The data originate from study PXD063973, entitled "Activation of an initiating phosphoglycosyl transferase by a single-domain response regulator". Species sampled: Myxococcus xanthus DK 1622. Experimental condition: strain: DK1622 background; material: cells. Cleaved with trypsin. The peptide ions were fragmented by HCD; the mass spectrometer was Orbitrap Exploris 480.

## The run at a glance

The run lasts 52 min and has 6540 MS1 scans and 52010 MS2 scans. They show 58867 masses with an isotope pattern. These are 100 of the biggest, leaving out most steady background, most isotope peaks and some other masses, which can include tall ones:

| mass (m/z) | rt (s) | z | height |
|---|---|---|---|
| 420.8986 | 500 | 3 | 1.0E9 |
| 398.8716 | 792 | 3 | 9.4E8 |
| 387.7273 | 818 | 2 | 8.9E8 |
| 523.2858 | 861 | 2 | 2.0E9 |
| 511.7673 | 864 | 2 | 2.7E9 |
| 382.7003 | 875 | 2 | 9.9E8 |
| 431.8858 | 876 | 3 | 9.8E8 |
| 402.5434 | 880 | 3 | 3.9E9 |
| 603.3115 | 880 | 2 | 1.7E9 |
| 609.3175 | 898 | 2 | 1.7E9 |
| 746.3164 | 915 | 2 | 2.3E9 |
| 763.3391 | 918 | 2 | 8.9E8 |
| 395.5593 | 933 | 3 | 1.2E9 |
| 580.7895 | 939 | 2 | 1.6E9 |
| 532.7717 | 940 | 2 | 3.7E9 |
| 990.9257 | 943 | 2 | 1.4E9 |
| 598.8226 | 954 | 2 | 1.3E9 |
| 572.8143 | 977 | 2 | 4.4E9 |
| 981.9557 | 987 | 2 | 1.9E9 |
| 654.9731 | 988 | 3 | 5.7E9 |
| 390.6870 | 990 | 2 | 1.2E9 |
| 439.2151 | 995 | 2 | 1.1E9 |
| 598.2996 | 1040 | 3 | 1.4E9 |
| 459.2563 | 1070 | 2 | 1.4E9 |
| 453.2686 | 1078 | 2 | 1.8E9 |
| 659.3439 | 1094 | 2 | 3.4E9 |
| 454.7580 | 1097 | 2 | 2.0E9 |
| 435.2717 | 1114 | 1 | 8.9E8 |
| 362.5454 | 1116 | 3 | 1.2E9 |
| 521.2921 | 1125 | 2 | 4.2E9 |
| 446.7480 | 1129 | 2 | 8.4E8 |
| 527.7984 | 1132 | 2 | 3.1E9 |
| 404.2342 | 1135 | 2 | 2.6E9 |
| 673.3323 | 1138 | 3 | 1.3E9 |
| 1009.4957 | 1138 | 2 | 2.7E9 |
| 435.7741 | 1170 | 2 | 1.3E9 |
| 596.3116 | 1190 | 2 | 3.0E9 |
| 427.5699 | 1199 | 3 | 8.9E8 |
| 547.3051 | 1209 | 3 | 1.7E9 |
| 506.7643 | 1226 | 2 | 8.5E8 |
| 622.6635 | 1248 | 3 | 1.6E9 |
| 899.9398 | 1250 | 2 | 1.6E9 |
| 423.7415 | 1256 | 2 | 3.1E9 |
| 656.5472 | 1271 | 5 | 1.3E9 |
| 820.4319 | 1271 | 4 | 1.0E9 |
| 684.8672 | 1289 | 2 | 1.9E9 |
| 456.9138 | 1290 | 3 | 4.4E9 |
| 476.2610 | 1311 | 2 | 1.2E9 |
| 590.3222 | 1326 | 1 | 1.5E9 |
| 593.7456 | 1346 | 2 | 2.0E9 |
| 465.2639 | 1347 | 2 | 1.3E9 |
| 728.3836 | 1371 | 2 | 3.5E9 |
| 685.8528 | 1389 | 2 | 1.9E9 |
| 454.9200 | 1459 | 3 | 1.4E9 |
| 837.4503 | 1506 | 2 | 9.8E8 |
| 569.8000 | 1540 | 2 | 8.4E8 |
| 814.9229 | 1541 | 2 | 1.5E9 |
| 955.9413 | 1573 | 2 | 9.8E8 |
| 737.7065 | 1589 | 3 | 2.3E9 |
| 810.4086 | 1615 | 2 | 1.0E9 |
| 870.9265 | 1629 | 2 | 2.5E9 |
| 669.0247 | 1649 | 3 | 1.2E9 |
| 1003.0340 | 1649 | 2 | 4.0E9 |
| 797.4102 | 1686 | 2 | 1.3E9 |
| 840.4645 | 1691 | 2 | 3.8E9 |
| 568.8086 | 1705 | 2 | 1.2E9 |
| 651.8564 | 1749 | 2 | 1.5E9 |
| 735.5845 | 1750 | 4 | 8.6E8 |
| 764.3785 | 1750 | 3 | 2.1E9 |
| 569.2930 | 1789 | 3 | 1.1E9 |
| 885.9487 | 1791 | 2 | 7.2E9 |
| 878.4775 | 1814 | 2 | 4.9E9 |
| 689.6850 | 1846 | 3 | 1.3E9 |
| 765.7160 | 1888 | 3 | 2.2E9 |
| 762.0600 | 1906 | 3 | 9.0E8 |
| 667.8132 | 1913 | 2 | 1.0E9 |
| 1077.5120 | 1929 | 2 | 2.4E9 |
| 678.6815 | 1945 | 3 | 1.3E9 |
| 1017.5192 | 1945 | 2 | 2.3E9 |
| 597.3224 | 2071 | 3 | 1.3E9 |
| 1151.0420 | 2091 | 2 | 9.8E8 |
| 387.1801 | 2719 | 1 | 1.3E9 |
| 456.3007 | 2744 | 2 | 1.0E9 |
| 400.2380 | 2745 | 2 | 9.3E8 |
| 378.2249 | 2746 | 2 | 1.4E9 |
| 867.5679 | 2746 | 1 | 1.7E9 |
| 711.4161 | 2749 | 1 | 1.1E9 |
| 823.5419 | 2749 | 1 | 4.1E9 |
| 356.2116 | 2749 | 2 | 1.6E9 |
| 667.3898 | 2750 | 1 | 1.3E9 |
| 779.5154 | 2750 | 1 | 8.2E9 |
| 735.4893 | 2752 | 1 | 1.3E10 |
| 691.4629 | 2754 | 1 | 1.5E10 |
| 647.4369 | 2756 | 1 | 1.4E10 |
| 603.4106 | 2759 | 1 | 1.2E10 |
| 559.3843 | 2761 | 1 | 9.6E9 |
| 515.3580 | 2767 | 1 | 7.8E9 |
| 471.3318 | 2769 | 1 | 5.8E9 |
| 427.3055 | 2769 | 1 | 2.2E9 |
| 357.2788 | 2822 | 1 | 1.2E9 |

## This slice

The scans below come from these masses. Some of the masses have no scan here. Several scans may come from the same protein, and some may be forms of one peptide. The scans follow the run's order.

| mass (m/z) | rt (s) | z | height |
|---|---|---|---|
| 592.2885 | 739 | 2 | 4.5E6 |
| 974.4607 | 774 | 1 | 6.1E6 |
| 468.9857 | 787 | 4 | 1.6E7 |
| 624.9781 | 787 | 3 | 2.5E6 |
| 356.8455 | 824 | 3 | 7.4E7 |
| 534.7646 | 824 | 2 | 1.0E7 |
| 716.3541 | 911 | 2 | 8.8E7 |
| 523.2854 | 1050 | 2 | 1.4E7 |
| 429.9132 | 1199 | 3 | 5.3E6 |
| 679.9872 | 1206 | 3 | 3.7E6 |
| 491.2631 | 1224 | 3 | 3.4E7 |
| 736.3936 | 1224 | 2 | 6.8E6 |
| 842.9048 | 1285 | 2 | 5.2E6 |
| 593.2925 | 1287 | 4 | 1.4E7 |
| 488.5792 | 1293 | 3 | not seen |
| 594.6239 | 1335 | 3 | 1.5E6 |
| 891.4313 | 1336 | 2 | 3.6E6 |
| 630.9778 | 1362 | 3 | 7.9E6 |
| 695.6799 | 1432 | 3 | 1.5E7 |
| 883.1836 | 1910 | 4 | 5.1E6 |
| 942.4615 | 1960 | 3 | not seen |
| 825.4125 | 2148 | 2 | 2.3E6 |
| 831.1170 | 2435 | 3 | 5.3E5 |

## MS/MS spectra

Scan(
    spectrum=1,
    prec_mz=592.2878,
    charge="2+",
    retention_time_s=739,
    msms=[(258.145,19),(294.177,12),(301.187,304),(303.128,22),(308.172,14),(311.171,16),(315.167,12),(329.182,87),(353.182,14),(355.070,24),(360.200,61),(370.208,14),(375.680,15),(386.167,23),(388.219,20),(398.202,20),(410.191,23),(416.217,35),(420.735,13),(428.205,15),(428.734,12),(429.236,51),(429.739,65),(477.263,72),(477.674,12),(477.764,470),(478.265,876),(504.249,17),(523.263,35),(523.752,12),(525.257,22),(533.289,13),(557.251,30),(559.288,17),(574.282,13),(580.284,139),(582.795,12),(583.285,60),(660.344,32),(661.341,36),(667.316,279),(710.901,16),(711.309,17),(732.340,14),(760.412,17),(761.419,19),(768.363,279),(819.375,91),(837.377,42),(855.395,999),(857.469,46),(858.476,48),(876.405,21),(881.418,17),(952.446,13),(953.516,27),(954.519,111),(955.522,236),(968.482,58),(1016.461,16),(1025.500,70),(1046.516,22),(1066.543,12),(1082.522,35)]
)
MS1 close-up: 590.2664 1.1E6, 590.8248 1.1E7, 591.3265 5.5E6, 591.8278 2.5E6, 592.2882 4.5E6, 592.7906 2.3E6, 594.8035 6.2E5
Call: TGGISTSGYGQR, 0.99
Protein: 6-O-methylguanine DNA methyltransferase, DNA-binding domain protein (MXAN_3403, Q1D6X3)
What each peak is: 360.200 y3+; 523.263 y4+; 580.284 y5+; 667.316 y6+; 768.363 y7+; 855.395 y8+; 428.205 y8++; 968.482 y9+; 1025.500 y10+; 1082.522 y11+; 329.182 b4+; 416.217 b5+; 375.680 y7-H2O++; 504.249 y10-H2O++; 311.171 b4-H2O+; 398.202 b5-H2O+; 301.187 a4+; 388.219 a5+; 583.285 prec-H2O++; 258.145 GIS internal; 315.167 GGIS internal

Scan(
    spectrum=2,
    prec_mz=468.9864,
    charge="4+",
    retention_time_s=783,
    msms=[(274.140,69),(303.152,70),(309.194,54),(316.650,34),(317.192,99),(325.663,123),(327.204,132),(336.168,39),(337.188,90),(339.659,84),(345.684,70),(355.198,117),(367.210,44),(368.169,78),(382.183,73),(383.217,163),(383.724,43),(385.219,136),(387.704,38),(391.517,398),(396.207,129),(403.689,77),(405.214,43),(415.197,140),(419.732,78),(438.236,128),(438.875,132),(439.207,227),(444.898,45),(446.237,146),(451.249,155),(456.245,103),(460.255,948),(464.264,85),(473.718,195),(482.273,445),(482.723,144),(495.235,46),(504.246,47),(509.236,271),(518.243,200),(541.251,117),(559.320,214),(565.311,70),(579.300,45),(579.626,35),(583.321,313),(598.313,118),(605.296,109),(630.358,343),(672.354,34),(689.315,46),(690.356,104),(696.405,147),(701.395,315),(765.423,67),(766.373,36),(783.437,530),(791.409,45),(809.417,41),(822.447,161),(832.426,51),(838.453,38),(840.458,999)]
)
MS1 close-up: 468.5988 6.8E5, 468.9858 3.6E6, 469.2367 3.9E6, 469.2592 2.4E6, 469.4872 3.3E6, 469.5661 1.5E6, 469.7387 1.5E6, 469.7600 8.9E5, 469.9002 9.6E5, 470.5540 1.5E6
Call: HGFQAHGAASAHAALEAAR, 0.99
Protein: DNA-binding response regulator, Fis family (MXAN_6224, Q1CZ18)
What each peak is: 317.192 y3+; 446.237 y4+; 559.320 y5+; 630.358 y6+; 701.395 y7+; 838.453 y8+; 419.732 y8++; 598.313 y13++; 444.898 y14+++; 541.251 b5+; 339.659 b6++; 368.169 b7++; 403.689 b8++; 439.207 b9++; 482.723 b10++; 518.243 b11++; 391.517 b12+++; 415.197 b13+++; 438.875 b14+++; 473.718 b10-H2O++; 509.236 b11-H2O++

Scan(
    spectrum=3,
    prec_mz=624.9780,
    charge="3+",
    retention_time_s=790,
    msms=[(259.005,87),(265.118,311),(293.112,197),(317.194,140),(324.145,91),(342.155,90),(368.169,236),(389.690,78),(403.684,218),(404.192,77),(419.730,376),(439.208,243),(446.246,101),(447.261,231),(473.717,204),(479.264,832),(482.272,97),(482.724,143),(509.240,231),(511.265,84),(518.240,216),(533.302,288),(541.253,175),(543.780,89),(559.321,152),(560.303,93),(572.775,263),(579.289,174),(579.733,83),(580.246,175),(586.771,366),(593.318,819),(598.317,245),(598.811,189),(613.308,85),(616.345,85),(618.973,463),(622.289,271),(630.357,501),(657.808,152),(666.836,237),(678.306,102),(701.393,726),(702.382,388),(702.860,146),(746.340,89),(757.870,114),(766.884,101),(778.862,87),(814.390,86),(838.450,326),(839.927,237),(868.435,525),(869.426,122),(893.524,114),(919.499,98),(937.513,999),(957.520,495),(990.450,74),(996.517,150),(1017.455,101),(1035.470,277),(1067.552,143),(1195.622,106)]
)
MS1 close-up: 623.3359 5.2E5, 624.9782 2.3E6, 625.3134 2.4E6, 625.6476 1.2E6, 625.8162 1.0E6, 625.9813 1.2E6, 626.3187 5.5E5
Same neutral mass as scan 2, at another charge and at about the same time. Shared peaks include scan 2's b11++, y3+, y5+, y6+, y7+, y8+, y8++ and y13++.
Call: HGFQAHGAASAHAALEAAR, 0.99
Protein: DNA-binding response regulator, Fis family (MXAN_6224, Q1CZ18)
What each peak is: 317.194 y3+; 559.321 y5+; 630.357 y6+; 701.393 y7+; 838.450 y8+; 419.730 y8++; 996.517 y10+; 1067.552 y11+; 1195.622 y13+; 598.317 y13++; 666.836 y14++; 511.265 y16+++; 839.927 y17++; 868.435 y18++; 579.289 y18+++; 342.155 b3+; 541.253 b5+; 678.306 b6+; 368.169 b7++; 403.684 b8++; 439.208 b9++; 482.724 b10++; 1035.470 b11+; 518.240 b11++; 586.771 b12++; 622.289 b13++; 657.808 b14++; 778.862 b16++; 814.390 b17++; 446.246 y9-H2O++; 757.870 y16-NH3++; 324.145 b3-H2O+; 473.717 b10-H2O++; 1017.455 b11-H2O+; 509.240 b11-H2O++; 618.973 prec-H2O+++; 404.192 GFQA internal

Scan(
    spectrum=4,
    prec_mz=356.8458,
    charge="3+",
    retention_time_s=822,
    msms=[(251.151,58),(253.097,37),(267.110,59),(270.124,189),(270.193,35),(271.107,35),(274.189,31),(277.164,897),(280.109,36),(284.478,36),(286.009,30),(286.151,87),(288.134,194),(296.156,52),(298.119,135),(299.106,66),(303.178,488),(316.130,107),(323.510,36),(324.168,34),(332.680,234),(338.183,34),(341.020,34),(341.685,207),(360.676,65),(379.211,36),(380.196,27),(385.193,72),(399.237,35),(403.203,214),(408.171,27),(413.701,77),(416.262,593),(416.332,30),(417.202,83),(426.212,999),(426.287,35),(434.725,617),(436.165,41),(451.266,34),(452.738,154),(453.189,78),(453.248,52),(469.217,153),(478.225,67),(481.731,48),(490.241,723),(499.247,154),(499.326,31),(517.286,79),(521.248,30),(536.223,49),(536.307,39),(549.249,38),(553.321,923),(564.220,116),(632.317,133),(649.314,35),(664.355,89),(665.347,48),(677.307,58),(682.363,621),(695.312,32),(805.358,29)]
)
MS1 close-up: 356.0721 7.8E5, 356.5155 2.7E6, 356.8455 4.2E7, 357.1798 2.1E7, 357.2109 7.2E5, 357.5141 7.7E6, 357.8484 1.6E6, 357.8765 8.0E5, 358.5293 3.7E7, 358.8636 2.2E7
Call: AEWEHIQR, 0.99
Protein: DNA-binding response regulator, Fis family (MXAN_6224, Q1CZ18)
What each peak is: 303.178 y2+; 416.262 y3+; 553.321 y4+; 277.164 y4++; 682.363 y5+; 341.685 y5++; 434.725 y6++; 499.247 y7++; 286.151 y2-NH3+; 399.237 y3-NH3+; 664.355 y5-H2O+; 332.680 y5-H2O++; 426.212 y6-NH3++; 490.241 y7-H2O++; 251.151 HI internal; 267.110 EH internal; 288.134 EW-CO internal; 298.119 EW-H2O internal; 316.130 EW internal; 379.211 HIQ internal; 453.189 WEH internal

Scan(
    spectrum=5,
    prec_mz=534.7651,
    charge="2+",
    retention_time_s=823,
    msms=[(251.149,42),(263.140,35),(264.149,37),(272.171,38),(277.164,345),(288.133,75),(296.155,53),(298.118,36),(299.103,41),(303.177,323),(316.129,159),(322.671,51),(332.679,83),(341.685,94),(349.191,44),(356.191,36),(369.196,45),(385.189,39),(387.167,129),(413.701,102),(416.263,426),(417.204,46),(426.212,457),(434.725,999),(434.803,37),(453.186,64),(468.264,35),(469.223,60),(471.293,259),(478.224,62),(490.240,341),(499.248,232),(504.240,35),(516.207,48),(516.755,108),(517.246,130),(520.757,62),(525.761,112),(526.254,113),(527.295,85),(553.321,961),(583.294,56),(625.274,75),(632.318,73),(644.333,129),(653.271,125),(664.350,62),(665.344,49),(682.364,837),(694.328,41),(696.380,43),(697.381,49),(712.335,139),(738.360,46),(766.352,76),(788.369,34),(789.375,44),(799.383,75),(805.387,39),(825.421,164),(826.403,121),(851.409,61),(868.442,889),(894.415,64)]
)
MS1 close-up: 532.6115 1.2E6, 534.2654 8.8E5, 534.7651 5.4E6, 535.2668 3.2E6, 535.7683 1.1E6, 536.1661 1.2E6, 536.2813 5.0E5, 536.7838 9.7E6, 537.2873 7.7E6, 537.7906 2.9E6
The same neutral mass as scan 4, in a different charge state and at about the same time. Recurring here: that scan's y2+, y3+, y4+, y4++, y5+, y5++, y6++ and y7++.
Call: AEWEHIQR, 0.99
Protein: DNA-binding response regulator, Fis family (MXAN_6224, Q1CZ18)
What each peak is: 303.177 y2+; 416.263 y3+; 553.321 y4+; 277.164 y4++; 682.364 y5+; 341.685 y5++; 868.442 y6+; 434.725 y6++; 499.248 y7++; 387.167 b3+; 516.207 b4+; 653.271 b5+; 766.352 b6+; 894.415 b7+; 664.350 y5-H2O+; 665.344 y5-NH3+; 332.679 y5-H2O++; 851.409 y6-NH3+; 426.212 y6-NH3++; 490.240 y7-H2O++; 625.274 a5+; 738.360 a6+; 525.761 prec-H2O++; 526.254 prec-NH3++; 251.149 HI internal; 288.133 EW-CO internal; 298.118 EW-H2O internal; 316.129 EW internal; 453.186 WEH internal

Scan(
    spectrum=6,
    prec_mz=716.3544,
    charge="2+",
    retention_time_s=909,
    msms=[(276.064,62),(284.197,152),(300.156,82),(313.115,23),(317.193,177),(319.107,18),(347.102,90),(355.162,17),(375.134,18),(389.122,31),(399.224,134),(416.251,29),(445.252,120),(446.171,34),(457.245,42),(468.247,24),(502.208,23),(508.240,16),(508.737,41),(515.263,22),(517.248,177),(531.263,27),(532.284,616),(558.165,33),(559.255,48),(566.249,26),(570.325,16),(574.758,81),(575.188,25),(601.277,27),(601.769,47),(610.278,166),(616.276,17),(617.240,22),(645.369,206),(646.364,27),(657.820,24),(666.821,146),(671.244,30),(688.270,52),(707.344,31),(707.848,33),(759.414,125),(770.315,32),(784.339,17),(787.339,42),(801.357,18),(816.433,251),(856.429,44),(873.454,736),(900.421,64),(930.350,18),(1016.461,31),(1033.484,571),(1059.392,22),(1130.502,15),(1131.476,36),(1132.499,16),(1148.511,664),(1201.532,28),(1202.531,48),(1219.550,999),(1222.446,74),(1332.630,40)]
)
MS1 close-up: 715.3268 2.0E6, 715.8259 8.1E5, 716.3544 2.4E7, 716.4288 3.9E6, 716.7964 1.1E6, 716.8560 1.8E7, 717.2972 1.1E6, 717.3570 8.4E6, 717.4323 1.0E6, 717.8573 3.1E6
Call: VLADC(cam)GGNISQAAR, 0.99
Protein: DNA-binding response regulator, Fis family (MXAN_6224, Q1CZ18)
What each peak is: 317.193 y3+; 445.252 y4+; 532.284 y5+; 645.369 y6+; 759.414 y7+; 816.433 y8+; 873.454 y9+; 1033.484 y10+; 517.248 y10++; 1148.511 y11+; 574.758 y11++; 1219.550 y12+; 610.278 y12++; 1332.630 y13+; 666.821 y13++; 284.197 b3+; 399.224 b4+; 559.255 b5+; 616.276 b6+; 787.339 b8+; 900.421 b9+; 856.429 y9-NH3+; 1016.461 y10-NH3+; 508.240 y10-H2O++; 508.737 y10-NH3++; 1130.502 y11-H2O+; 1131.476 y11-NH3+; 566.249 y11-NH3++; 1201.532 y12-H2O+; 1202.531 y12-NH3+; 601.277 y12-H2O++; 601.769 y12-NH3++; 657.820 y13-H2O++; 770.315 b8-NH3+; 531.263 a5+; 707.344 prec-H2O++; 707.848 prec-NH3++; 276.064 DC(cam) internal; 300.156 LAD internal; 347.102 ADC(cam) internal; 389.122 C(cam)GGN internal

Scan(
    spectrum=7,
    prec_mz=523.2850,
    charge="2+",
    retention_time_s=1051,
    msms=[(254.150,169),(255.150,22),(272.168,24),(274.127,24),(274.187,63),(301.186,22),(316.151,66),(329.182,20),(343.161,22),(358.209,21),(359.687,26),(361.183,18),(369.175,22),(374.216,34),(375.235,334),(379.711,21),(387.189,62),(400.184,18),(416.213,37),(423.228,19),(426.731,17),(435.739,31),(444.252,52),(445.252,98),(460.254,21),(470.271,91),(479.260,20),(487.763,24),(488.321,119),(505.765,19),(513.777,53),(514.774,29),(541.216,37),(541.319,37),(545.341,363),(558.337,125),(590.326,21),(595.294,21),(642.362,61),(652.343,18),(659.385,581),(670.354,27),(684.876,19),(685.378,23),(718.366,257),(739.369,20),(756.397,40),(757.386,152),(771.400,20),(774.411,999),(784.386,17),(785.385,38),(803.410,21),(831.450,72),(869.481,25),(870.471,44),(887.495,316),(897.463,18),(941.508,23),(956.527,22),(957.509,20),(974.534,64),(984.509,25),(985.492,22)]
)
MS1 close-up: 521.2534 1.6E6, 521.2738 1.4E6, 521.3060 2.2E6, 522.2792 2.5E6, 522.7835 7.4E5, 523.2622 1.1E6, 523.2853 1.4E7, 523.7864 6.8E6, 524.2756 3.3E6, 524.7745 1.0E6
Call: ASLDNGITVR, 0.99
Protein: Ribosome-binding ATPase YchF (ychF, Q1DF97)
What each peak is: 274.187 y2+; 375.235 y3+; 488.321 y4+; 545.341 y5+; 659.385 y6+; 774.411 y7+; 887.495 y8+; 444.252 y8++; 974.534 y9+; 487.763 y9++; 387.189 b4+; 358.209 y3-NH3+; 642.362 y6-NH3+; 756.397 y7-H2O+; 757.386 y7-NH3+; 869.481 y8-H2O+; 870.471 y8-NH3+; 435.739 y8-NH3++; 957.509 y9-NH3+; 254.150 b3-H2O+; 369.175 b4-H2O+; 514.774 prec-NH3++; 316.151 SLD internal; 343.161 LDN internal; 400.184 LDNG internal

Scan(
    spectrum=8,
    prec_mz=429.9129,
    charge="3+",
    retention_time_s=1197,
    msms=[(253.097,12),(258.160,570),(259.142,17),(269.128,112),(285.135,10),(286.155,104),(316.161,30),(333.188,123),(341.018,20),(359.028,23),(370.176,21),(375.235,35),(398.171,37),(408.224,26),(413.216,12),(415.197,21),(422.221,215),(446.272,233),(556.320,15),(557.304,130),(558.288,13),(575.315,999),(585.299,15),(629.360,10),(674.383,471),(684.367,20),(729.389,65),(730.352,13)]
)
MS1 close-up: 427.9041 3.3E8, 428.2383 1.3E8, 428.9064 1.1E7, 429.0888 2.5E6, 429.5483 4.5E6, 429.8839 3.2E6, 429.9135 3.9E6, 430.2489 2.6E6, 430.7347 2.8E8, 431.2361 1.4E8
Call: RELSARELASR, 0.50; else IKASLDN(deam)GITVR, 0.05
Different peptides fit this precursor.
What each peak is, assuming the first: 333.188 y3+; 446.272 y4+; 575.315 y5+; 557.304 b5+; 316.161 y3-NH3+; 558.288 y5-NH3+; 413.216 b7-NH3++

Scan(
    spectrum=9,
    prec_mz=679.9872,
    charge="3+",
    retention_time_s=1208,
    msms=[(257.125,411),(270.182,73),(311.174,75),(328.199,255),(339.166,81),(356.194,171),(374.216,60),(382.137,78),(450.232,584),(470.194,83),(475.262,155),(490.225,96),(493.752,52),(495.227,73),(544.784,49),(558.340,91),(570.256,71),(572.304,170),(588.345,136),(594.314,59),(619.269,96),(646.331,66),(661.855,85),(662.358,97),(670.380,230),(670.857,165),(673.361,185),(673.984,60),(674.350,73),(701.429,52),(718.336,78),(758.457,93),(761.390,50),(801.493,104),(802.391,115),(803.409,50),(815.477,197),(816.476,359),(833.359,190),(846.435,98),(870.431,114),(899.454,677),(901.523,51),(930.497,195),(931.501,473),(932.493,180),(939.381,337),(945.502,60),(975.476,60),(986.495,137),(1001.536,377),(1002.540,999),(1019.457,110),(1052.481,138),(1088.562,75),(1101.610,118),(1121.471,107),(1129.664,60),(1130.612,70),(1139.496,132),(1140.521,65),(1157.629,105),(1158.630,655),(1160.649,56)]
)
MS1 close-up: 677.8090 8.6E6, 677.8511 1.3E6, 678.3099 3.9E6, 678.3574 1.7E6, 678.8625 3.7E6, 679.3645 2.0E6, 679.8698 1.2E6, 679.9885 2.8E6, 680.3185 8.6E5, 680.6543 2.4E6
Call: DEHLGQSGDLSPEDAQALR, 0.90
Protein: tRNA (Guanosine-2'-O-)-methyltransferase (MXAN_1472, Q1DC94)
What each peak is: 558.340 y5+; 673.361 y6+; 802.391 y7+; 899.454 y8+; 450.232 y8++; 986.495 y9+; 493.752 y9++; 382.137 b3+; 495.227 b4+; 939.381 b9+; 470.194 b9++; 1052.481 b10+; 1139.496 b11+; 570.256 b11++; 1121.471 b11-H2O+; 673.984 prec-H2O+++

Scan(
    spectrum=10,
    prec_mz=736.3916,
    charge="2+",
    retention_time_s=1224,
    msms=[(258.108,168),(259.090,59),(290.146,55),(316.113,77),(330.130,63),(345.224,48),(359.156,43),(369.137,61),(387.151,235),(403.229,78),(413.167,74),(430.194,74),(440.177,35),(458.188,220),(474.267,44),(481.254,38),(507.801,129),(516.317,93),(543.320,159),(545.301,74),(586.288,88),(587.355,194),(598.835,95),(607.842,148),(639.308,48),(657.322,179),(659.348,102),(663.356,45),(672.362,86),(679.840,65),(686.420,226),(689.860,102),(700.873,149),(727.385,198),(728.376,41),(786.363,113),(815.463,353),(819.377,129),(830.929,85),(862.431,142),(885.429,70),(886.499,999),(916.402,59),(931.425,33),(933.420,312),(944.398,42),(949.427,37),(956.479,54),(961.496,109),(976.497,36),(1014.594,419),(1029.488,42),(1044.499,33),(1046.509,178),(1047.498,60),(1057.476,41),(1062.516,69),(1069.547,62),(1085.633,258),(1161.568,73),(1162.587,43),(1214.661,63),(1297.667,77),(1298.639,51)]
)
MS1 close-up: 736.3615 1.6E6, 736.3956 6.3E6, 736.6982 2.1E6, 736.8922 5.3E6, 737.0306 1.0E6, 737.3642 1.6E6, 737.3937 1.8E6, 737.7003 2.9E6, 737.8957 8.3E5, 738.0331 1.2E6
Call: AGEEAKAEVALLDR, 0.99
Protein: Ribosome-binding ATPase YchF (ychF, Q1DF97)
What each peak is: 290.146 y2+; 403.229 y3+; 516.317 y4+; 587.355 y5+; 686.420 y6+; 815.463 y7+; 886.499 y8+; 1014.594 y9+; 507.801 y9++; 1085.633 y10+; 543.320 y10++; 607.842 y11++; 672.362 y12++; 700.873 y13++; 258.108 b3+; 387.151 b4+; 458.188 b5+; 586.288 b6+; 657.322 b7+; 786.363 b8+; 885.429 b9+; 1069.547 b11+; 1297.667 b13+; 598.835 y11-H2O++; 663.356 y12-H2O++; 369.137 b4-H2O+; 440.177 b5-H2O+; 639.308 b7-H2O+; 359.156 a4+; 430.194 a5+; 727.385 prec-H2O++; 259.090 EE internal; 316.113 GEE internal; 330.130 EEA internal

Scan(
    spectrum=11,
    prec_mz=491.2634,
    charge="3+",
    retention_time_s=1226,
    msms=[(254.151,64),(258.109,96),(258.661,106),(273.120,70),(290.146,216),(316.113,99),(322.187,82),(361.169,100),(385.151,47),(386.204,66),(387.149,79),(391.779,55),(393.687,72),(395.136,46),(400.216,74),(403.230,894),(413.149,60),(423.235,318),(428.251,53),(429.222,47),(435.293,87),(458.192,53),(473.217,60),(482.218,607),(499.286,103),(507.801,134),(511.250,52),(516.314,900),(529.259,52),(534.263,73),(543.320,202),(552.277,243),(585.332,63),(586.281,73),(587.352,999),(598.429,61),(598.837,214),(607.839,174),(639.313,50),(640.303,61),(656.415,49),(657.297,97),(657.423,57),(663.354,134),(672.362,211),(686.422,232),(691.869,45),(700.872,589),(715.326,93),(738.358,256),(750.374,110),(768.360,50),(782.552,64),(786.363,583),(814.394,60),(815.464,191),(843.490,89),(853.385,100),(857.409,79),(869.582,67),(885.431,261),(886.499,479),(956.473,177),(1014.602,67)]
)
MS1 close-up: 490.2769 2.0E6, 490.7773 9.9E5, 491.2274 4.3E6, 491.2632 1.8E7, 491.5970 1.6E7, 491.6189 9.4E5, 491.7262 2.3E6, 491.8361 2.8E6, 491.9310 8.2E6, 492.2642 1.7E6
The same neutral mass as scan 10, at another charge and at about the same time. Recurring here: scan 10's y7+, y8+, y9+, y9++, y10++, y11++, y12++ and y13++.
Call: AGEEAKAEVALLDR, 0.99
Protein: Ribosome-binding ATPase YchF (ychF, Q1DF97)
What each peak is: 290.146 y2+; 403.230 y3+; 516.314 y4+; 258.661 y4++; 587.352 y5+; 686.422 y6+; 815.464 y7+; 886.499 y8+; 1014.602 y9+; 507.801 y9++; 543.320 y10++; 607.839 y11++; 672.362 y12++; 700.872 y13++; 258.109 b3+; 387.149 b4+; 458.192 b5+; 586.281 b6+; 786.363 b8+; 393.687 b8++; 885.431 b9+; 956.473 b10+; 273.120 y2-NH3+; 386.204 y3-NH3+; 499.286 y4-NH3+; 598.837 y11-H2O++; 663.354 y12-H2O++; 691.869 y13-H2O++; 639.313 b7-H2O+; 768.360 b8-H2O+; 316.113 GEE internal; 400.216 EAKA internal; 428.251 KAEV internal

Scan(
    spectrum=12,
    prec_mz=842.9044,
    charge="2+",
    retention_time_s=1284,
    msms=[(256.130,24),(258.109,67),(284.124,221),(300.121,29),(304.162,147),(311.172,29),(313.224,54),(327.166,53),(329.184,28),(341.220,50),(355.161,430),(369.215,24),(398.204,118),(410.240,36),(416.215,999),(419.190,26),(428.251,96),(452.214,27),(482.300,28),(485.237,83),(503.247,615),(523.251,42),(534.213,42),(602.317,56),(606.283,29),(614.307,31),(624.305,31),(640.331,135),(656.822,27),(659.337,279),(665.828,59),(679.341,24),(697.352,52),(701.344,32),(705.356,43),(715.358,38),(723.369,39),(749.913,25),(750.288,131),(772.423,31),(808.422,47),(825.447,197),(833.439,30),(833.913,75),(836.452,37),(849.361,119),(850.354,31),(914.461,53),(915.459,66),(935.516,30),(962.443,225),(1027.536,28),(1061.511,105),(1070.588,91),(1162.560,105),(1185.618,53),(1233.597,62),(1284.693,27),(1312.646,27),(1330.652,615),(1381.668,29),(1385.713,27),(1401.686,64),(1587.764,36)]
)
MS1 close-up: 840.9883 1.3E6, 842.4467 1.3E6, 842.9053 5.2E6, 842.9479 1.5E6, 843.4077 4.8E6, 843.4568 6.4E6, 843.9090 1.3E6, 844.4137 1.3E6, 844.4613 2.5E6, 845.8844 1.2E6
Call: PGEAPATVLVTDDDER, 0.99
Protein: DNA-binding response regulator, Fis family (MXAN_6224, Q1CZ18)
What each peak is: 304.162 y2+; 419.190 y3+; 534.213 y4+; 750.288 y6+; 849.361 y7+; 962.443 y8+; 1061.511 y9+; 1162.560 y10+; 1233.597 y11+; 1330.652 y12+; 665.828 y12++; 1401.686 y13+; 701.344 y13++; 1587.764 y15+; 284.124 b3+; 355.161 b4+; 452.214 b5+; 523.251 b6+; 624.305 b7+; 723.369 b8+; 836.452 b9+; 935.516 b10+; 1312.646 y12-H2O+; 656.822 y12-H2O++; 606.283 b7-H2O+; 705.356 b8-H2O+; 256.130 a3+; 327.166 a4+; 258.109 GEA internal; 369.215 PATV internal; 482.300 PATVL internal

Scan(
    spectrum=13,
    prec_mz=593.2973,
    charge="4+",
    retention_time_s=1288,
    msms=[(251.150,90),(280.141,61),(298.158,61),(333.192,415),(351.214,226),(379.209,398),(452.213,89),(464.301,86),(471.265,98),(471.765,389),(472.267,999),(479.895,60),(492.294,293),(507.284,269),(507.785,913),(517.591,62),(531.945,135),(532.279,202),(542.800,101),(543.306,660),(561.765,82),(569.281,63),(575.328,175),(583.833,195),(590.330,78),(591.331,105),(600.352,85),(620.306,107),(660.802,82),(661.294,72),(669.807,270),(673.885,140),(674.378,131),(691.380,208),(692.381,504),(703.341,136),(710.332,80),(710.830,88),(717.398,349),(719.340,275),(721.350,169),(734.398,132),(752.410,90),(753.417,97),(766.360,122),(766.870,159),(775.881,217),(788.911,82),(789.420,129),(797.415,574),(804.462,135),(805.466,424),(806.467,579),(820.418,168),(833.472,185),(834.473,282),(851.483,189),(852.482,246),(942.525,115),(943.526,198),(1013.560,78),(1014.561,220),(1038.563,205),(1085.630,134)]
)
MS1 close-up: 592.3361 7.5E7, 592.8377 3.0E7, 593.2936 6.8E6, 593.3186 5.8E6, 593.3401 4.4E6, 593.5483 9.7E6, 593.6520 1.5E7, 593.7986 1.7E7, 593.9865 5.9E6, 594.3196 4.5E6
Call: PPGEAPATVLVTDDDERFRER, 0.90
Protein: DNA-binding response regulator, Fis family (MXAN_6224, Q1CZ18)
What each peak is: 298.158 y6+++; 561.765 y8++; 669.807 y10++; 719.340 y11++; 479.895 y11+++; 775.881 y12++; 517.591 y12+++; 452.213 b5+; 620.306 b7+; 721.350 b8+; 820.418 b9+; 660.802 y10-H2O++; 661.294 y10-NH3++; 710.332 y11-H2O++; 710.830 y11-NH3++; 766.870 y12-H2O++; 703.341 b8-H2O+; 1014.561 b11-H2O+

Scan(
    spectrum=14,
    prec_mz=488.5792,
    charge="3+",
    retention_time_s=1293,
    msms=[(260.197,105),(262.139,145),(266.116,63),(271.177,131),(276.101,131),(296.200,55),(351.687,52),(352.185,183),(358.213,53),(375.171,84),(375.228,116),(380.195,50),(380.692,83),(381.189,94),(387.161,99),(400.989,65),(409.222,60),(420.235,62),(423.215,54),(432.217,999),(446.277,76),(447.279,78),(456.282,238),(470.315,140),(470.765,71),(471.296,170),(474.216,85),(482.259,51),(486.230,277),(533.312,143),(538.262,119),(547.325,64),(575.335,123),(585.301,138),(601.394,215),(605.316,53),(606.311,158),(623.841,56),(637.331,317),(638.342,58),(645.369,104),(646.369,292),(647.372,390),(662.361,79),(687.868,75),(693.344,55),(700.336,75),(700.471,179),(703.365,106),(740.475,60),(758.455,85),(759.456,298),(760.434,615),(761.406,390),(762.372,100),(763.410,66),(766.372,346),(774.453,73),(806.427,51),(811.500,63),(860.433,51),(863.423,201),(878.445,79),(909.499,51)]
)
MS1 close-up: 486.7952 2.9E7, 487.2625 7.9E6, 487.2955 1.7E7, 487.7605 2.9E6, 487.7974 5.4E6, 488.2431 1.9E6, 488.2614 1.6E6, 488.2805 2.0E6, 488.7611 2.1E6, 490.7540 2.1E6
Call: DRDVVDTELC(cam)LK isolated at M+1, 0.90
Protein: Ribosome-binding ATPase YchF (ychF, Q1DF97)
What each peak is: 260.197 y2+; 420.235 y3+; 533.312 y4+; 662.361 y5+; 763.410 y6+; 878.445 y7+; 387.161 b3+; 486.230 b4+; 585.301 b5+; 700.336 b6+; 860.433 y7-H2O+

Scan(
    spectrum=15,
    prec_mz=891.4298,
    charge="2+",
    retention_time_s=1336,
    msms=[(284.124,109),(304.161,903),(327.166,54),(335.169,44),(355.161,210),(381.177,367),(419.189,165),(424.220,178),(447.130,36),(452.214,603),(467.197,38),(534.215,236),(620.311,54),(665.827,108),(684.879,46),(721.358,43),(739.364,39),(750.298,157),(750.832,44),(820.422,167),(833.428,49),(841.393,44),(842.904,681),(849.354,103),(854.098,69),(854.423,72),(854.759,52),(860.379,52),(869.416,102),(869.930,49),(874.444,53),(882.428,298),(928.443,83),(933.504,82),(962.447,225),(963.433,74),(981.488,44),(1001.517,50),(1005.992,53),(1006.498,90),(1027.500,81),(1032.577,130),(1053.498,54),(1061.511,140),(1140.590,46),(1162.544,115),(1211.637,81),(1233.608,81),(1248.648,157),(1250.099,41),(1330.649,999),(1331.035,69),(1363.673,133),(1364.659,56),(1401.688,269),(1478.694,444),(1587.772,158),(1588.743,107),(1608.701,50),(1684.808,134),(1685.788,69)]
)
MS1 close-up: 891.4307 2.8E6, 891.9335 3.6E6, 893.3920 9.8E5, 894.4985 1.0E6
Relative to scan 12, this peptide measures about 97.05 Da heavier. Shared peaks include scan 12's y8+, y9+, y10+, y11+, y12+, y12++, y13+ and y15+. Shifted by that mass: scan 12's b3+ to 381.177 (b4+ here), b4+ to 452.214 (b5+ here), b6+ to 620.311 (b7+ here), b7+ to 721.358 (b8+ here), b8+ to 820.422 (b9+ here).
Call: PPGEAPATVLVTDDDER, 0.99
Protein: DNA-binding response regulator, Fis family (MXAN_6224, Q1CZ18)
What each peak is: 304.161 y2+; 419.189 y3+; 534.215 y4+; 750.298 y6+; 849.354 y7+; 962.447 y8+; 1061.511 y9+; 1162.544 y10+; 1233.608 y11+; 1330.649 y12+; 665.827 y12++; 1401.688 y13+; 1587.772 y15+; 1684.808 y16+; 842.904 y16++; 381.177 b4+; 452.214 b5+; 620.311 b7+; 721.358 b8+; 820.422 b9+; 933.504 b10+; 1032.577 b11+; 1248.648 b13+; 1363.673 b14+; 1478.694 b15+; 424.220 a5+; 882.428 prec-H2O++; 284.124 PGE internal; 355.161 PGEA internal

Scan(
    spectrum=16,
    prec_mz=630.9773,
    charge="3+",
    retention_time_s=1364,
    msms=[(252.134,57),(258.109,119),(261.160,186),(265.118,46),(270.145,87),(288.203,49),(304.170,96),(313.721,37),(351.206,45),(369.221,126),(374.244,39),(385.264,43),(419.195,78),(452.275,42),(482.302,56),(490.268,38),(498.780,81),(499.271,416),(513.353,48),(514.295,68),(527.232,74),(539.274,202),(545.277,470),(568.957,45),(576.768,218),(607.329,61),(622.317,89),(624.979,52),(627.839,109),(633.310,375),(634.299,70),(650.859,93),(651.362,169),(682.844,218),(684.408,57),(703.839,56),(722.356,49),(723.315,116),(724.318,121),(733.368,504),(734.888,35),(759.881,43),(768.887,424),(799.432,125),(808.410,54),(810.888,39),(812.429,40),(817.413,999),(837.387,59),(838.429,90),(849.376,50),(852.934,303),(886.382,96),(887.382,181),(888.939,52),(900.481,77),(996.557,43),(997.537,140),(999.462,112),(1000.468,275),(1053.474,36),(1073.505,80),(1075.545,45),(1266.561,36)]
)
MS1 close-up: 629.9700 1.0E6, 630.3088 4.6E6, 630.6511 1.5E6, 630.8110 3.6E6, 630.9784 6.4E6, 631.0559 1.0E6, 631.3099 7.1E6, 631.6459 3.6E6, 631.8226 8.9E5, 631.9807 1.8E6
Call: GEAPATVLVTDDDERFR, 0.99
Protein: DNA-binding response regulator, Fis family (MXAN_6224, Q1CZ18)
What each peak is: 607.329 y4+; 304.170 y4++; 722.356 y5+; 837.387 y6+; 419.195 y6++; 527.232 y8++; 576.768 y9++; 633.310 y10++; 682.844 y11++; 733.368 y12++; 768.887 y13++; 817.413 y14++; 545.277 y14+++; 852.934 y15++; 568.957 y15+++; 258.109 b3+; 759.881 y13-H2O++; 808.410 y14-H2O++; 624.979 prec-H2O+++; 252.134 PAT-H2O internal; 270.145 PAT internal

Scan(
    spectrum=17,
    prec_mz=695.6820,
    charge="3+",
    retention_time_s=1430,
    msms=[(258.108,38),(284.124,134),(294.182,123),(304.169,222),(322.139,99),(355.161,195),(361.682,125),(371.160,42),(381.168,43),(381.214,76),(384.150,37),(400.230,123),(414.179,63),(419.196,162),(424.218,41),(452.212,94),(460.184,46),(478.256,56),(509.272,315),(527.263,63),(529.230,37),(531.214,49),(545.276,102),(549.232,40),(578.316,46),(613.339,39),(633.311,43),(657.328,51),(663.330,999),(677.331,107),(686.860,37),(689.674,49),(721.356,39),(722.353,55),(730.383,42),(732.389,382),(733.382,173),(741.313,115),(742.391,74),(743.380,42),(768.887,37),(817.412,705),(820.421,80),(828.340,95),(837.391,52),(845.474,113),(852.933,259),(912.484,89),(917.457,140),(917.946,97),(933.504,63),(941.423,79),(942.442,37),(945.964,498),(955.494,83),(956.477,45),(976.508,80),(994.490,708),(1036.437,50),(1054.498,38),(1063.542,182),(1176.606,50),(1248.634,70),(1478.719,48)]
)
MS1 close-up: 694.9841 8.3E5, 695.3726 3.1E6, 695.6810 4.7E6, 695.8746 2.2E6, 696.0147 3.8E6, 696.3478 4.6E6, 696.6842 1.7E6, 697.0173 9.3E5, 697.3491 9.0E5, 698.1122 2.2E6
Relative to scan 16, this peptide measures about 194.11 Da heavier. Recurring here: scan 16's y4++, y5+, y6+, y6++, y10++, y13++, y14++ and y15++. Shifted by that mass: scan 16's b3+ to 452.212 (b5+ here).
Call: PPGEAPATVLVTDDDERFR, 0.99
Protein: DNA-binding response regulator, Fis family (MXAN_6224, Q1CZ18)
What each peak is: 304.169 y4++; 722.353 y5+; 361.682 y5++; 837.391 y6+; 419.196 y6++; 633.311 y10++; 768.887 y13++; 817.412 y14++; 852.933 y15++; 917.457 y16++; 945.964 y17++; 994.490 y18++; 663.330 y18+++; 452.212 b5+; 721.356 b8+; 820.421 b9+; 933.504 b10+; 1248.634 b13+; 1036.437 y8-NH3+; 424.218 a5+; 689.674 prec-H2O+++; 258.108 GEA internal; 284.124 PGE internal; 355.161 PGEA internal
Probably co-isolated: AAALSMIPTSTGAAK (2+, m/z 695.37): 545.276 b6+; 732.389 y8+; 845.474 y9+; 976.508 y10+; 1063.542 y11+

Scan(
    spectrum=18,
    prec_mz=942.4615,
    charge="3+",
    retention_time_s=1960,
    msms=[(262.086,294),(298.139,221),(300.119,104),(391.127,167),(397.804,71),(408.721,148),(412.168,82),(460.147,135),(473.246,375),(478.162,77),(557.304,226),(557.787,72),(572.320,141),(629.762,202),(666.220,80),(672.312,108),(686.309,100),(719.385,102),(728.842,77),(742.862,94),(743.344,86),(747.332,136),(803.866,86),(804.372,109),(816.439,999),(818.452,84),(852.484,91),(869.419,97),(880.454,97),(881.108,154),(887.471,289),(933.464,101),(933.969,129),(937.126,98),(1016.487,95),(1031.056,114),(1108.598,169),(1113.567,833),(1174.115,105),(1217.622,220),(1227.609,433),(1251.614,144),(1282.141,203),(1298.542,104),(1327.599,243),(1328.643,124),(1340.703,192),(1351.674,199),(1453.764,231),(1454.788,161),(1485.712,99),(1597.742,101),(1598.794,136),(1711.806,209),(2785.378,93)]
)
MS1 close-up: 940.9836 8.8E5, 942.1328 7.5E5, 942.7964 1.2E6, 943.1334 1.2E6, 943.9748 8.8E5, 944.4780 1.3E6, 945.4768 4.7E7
Call: TC(cam)ESMGVQEVHIIINPEAPFVPNSR isolated at M+1, 0.99
Protein: tRNA (Guanosine-2'-O-)-methyltransferase (MXAN_1472, Q1DC94)
What each peak is: 473.246 y4+; 572.320 y5+; 719.385 y6+; 816.439 y7+; 408.721 y7++; 887.471 y8+; 1113.567 y10+; 1227.609 y11+; 1340.703 y12+; 1453.764 y13+; 1108.598 y20++; 1174.115 y21++; 1217.622 y22++; 262.086 b2+; 391.127 b3+; 478.162 b4+; 666.220 b6+; 629.762 b11++; 686.309 b12++; 742.862 b13++; 1597.742 b14+; 1711.806 b15+; 1282.141 b23++; 460.147 b4-H2O+; 298.139 PEA internal

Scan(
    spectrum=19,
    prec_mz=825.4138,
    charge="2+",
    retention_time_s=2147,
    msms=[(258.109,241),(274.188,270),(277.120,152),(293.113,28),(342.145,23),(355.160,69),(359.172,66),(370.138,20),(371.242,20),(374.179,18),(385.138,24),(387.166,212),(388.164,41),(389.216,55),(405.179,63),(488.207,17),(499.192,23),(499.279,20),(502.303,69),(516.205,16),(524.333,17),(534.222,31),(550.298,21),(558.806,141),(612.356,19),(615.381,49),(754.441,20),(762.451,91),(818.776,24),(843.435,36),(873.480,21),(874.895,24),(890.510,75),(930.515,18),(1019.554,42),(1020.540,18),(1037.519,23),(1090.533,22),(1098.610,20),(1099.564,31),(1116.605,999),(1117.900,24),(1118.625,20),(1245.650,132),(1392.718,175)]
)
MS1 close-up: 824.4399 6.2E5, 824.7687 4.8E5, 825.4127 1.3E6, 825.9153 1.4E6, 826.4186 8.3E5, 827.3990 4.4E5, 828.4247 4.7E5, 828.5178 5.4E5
Call: EQFEPEQFLLDVR, 0.99
Protein: tRNA (Guanosine-2'-O-)-methyltransferase (MXAN_1472, Q1DC94)
What each peak is: 274.188 y2+; 389.216 y3+; 502.303 y4+; 615.381 y5+; 762.451 y6+; 890.510 y7+; 1019.554 y8+; 1116.605 y9+; 558.806 y9++; 1245.650 y10+; 1392.718 y11+; 258.109 b2+; 405.179 b3+; 534.222 b4+; 873.480 y7-NH3+; 550.298 y9-NH3++; 387.166 b3-H2O+; 516.205 b4-H2O+; 277.120 FE internal; 355.160 PEQ internal

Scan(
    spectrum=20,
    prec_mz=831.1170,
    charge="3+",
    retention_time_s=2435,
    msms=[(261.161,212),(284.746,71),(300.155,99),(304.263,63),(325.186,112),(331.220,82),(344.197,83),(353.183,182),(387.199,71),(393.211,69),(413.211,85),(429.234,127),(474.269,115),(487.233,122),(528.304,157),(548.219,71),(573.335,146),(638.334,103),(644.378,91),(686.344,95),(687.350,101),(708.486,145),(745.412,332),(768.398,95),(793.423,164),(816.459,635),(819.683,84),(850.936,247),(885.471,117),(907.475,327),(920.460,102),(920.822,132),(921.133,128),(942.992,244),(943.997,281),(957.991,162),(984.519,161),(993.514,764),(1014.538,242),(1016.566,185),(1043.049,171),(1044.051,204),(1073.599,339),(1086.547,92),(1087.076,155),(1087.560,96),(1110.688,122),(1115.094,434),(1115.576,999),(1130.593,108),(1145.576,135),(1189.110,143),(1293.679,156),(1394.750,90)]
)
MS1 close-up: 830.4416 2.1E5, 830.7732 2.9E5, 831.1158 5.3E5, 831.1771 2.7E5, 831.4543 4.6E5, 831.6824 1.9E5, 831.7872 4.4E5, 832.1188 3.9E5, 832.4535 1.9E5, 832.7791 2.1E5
Call: ALDANTTVVVLTGYGSIATAVEAVR, 0.99
Protein: DNA-binding response regulator, Fis family (MXAN_6224, Q1CZ18)
What each peak is: 474.269 y4+; 573.335 y5+; 644.378 y6+; 745.412 y7+; 816.459 y8+; 1016.566 y10+; 1073.599 y11+; 1293.679 y13+; 1394.750 y14+; 300.155 b3+; 885.471 b9+; 984.519 b10+; 528.304 y11-H2O++; 638.334 y13-H2O++; 353.183 b4-H2O+; 768.398 b8-H2O+

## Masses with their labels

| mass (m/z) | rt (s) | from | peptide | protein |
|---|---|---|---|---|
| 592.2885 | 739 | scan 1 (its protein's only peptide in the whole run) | TGGISTSGYGQR | 6-O-methylguanine DNA methyltransferase, DNA-binding domain protein (Q1D6X3) (rests on one peptide) |
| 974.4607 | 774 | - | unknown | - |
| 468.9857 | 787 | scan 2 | HGFQAHGAASAHAALEAAR | DNA-binding response regulator, Fis family (Q1CZ18) |
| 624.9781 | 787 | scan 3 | HGFQAHGAASAHAALEAAR | DNA-binding response regulator, Fis family (Q1CZ18) |
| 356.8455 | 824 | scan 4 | AEWEHIQR | DNA-binding response regulator, Fis family (Q1CZ18) |
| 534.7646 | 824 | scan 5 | AEWEHIQR | DNA-binding response regulator, Fis family (Q1CZ18) |
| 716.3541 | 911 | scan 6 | VLADC(cam)GGNISQAAR | DNA-binding response regulator, Fis family (Q1CZ18) |
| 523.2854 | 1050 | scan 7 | ASLDNGITVR | ychF |
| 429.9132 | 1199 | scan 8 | RELSARELASR (only a guess) | - |
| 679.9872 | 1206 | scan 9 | DEHLGQSGDLSPEDAQALR | tRNA (Guanosine-2'-O-)-methyltransferase (Q1DC94) |
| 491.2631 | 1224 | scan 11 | AGEEAKAEVALLDR | ychF |
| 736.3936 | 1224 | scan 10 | AGEEAKAEVALLDR | ychF |
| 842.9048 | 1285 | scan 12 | PGEAPATVLVTDDDER | DNA-binding response regulator, Fis family (Q1CZ18) |
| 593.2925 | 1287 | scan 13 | PPGEAPATVLVTDDDERFRER | DNA-binding response regulator, Fis family (Q1CZ18) |
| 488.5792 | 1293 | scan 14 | DRDVVDTELC(cam)LK isolated at M+1 | ychF |
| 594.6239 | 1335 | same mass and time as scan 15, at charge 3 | PPGEAPATVLVTDDDER | DNA-binding response regulator, Fis family (Q1CZ18) |
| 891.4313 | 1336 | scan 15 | PPGEAPATVLVTDDDER | DNA-binding response regulator, Fis family (Q1CZ18) |
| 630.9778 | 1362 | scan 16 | GEAPATVLVTDDDERFR | DNA-binding response regulator, Fis family (Q1CZ18) |
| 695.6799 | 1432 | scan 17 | PPGEAPATVLVTDDDERFR | DNA-binding response regulator, Fis family (Q1CZ18) |
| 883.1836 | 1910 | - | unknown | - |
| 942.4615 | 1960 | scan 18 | TC(cam)ESMGVQEVHIIINPEAPFVPNSR isolated at M+1 | tRNA (Guanosine-2'-O-)-methyltransferase (Q1DC94) |
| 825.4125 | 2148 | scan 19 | EQFEPEQFLLDVR | tRNA (Guanosine-2'-O-)-methyltransferase (Q1DC94) |
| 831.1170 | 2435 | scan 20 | ALDANTTVVVLTGYGSIATAVEAVR | DNA-binding response regulator, Fis family (Q1CZ18) |

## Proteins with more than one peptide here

- Scans 2, 3, 4, 5, 6, 12, 13, 15, 16, 17 and 20: 9 peptides of DNA-binding response regulator, Fis family (MXAN_6224, Q1CZ18). These scans cover residues 2-22, 30-48, 75-99 and 142-163 of its 183 residues.
- Scans 7, 10, 11 and 14: 3 peptides of Ribosome-binding ATPase YchF (ychF, Q1DF97). These scans cover residues 124-135, 157-170 and 173-182 of its 369 residues.
- Scans 9, 18 and 19: 3 peptides of tRNA (Guanosine-2'-O-)-methyltransferase (MXAN_1472, Q1DC94). These scans cover residues 14-26, 60-84 and 188-206 of its 225 residues.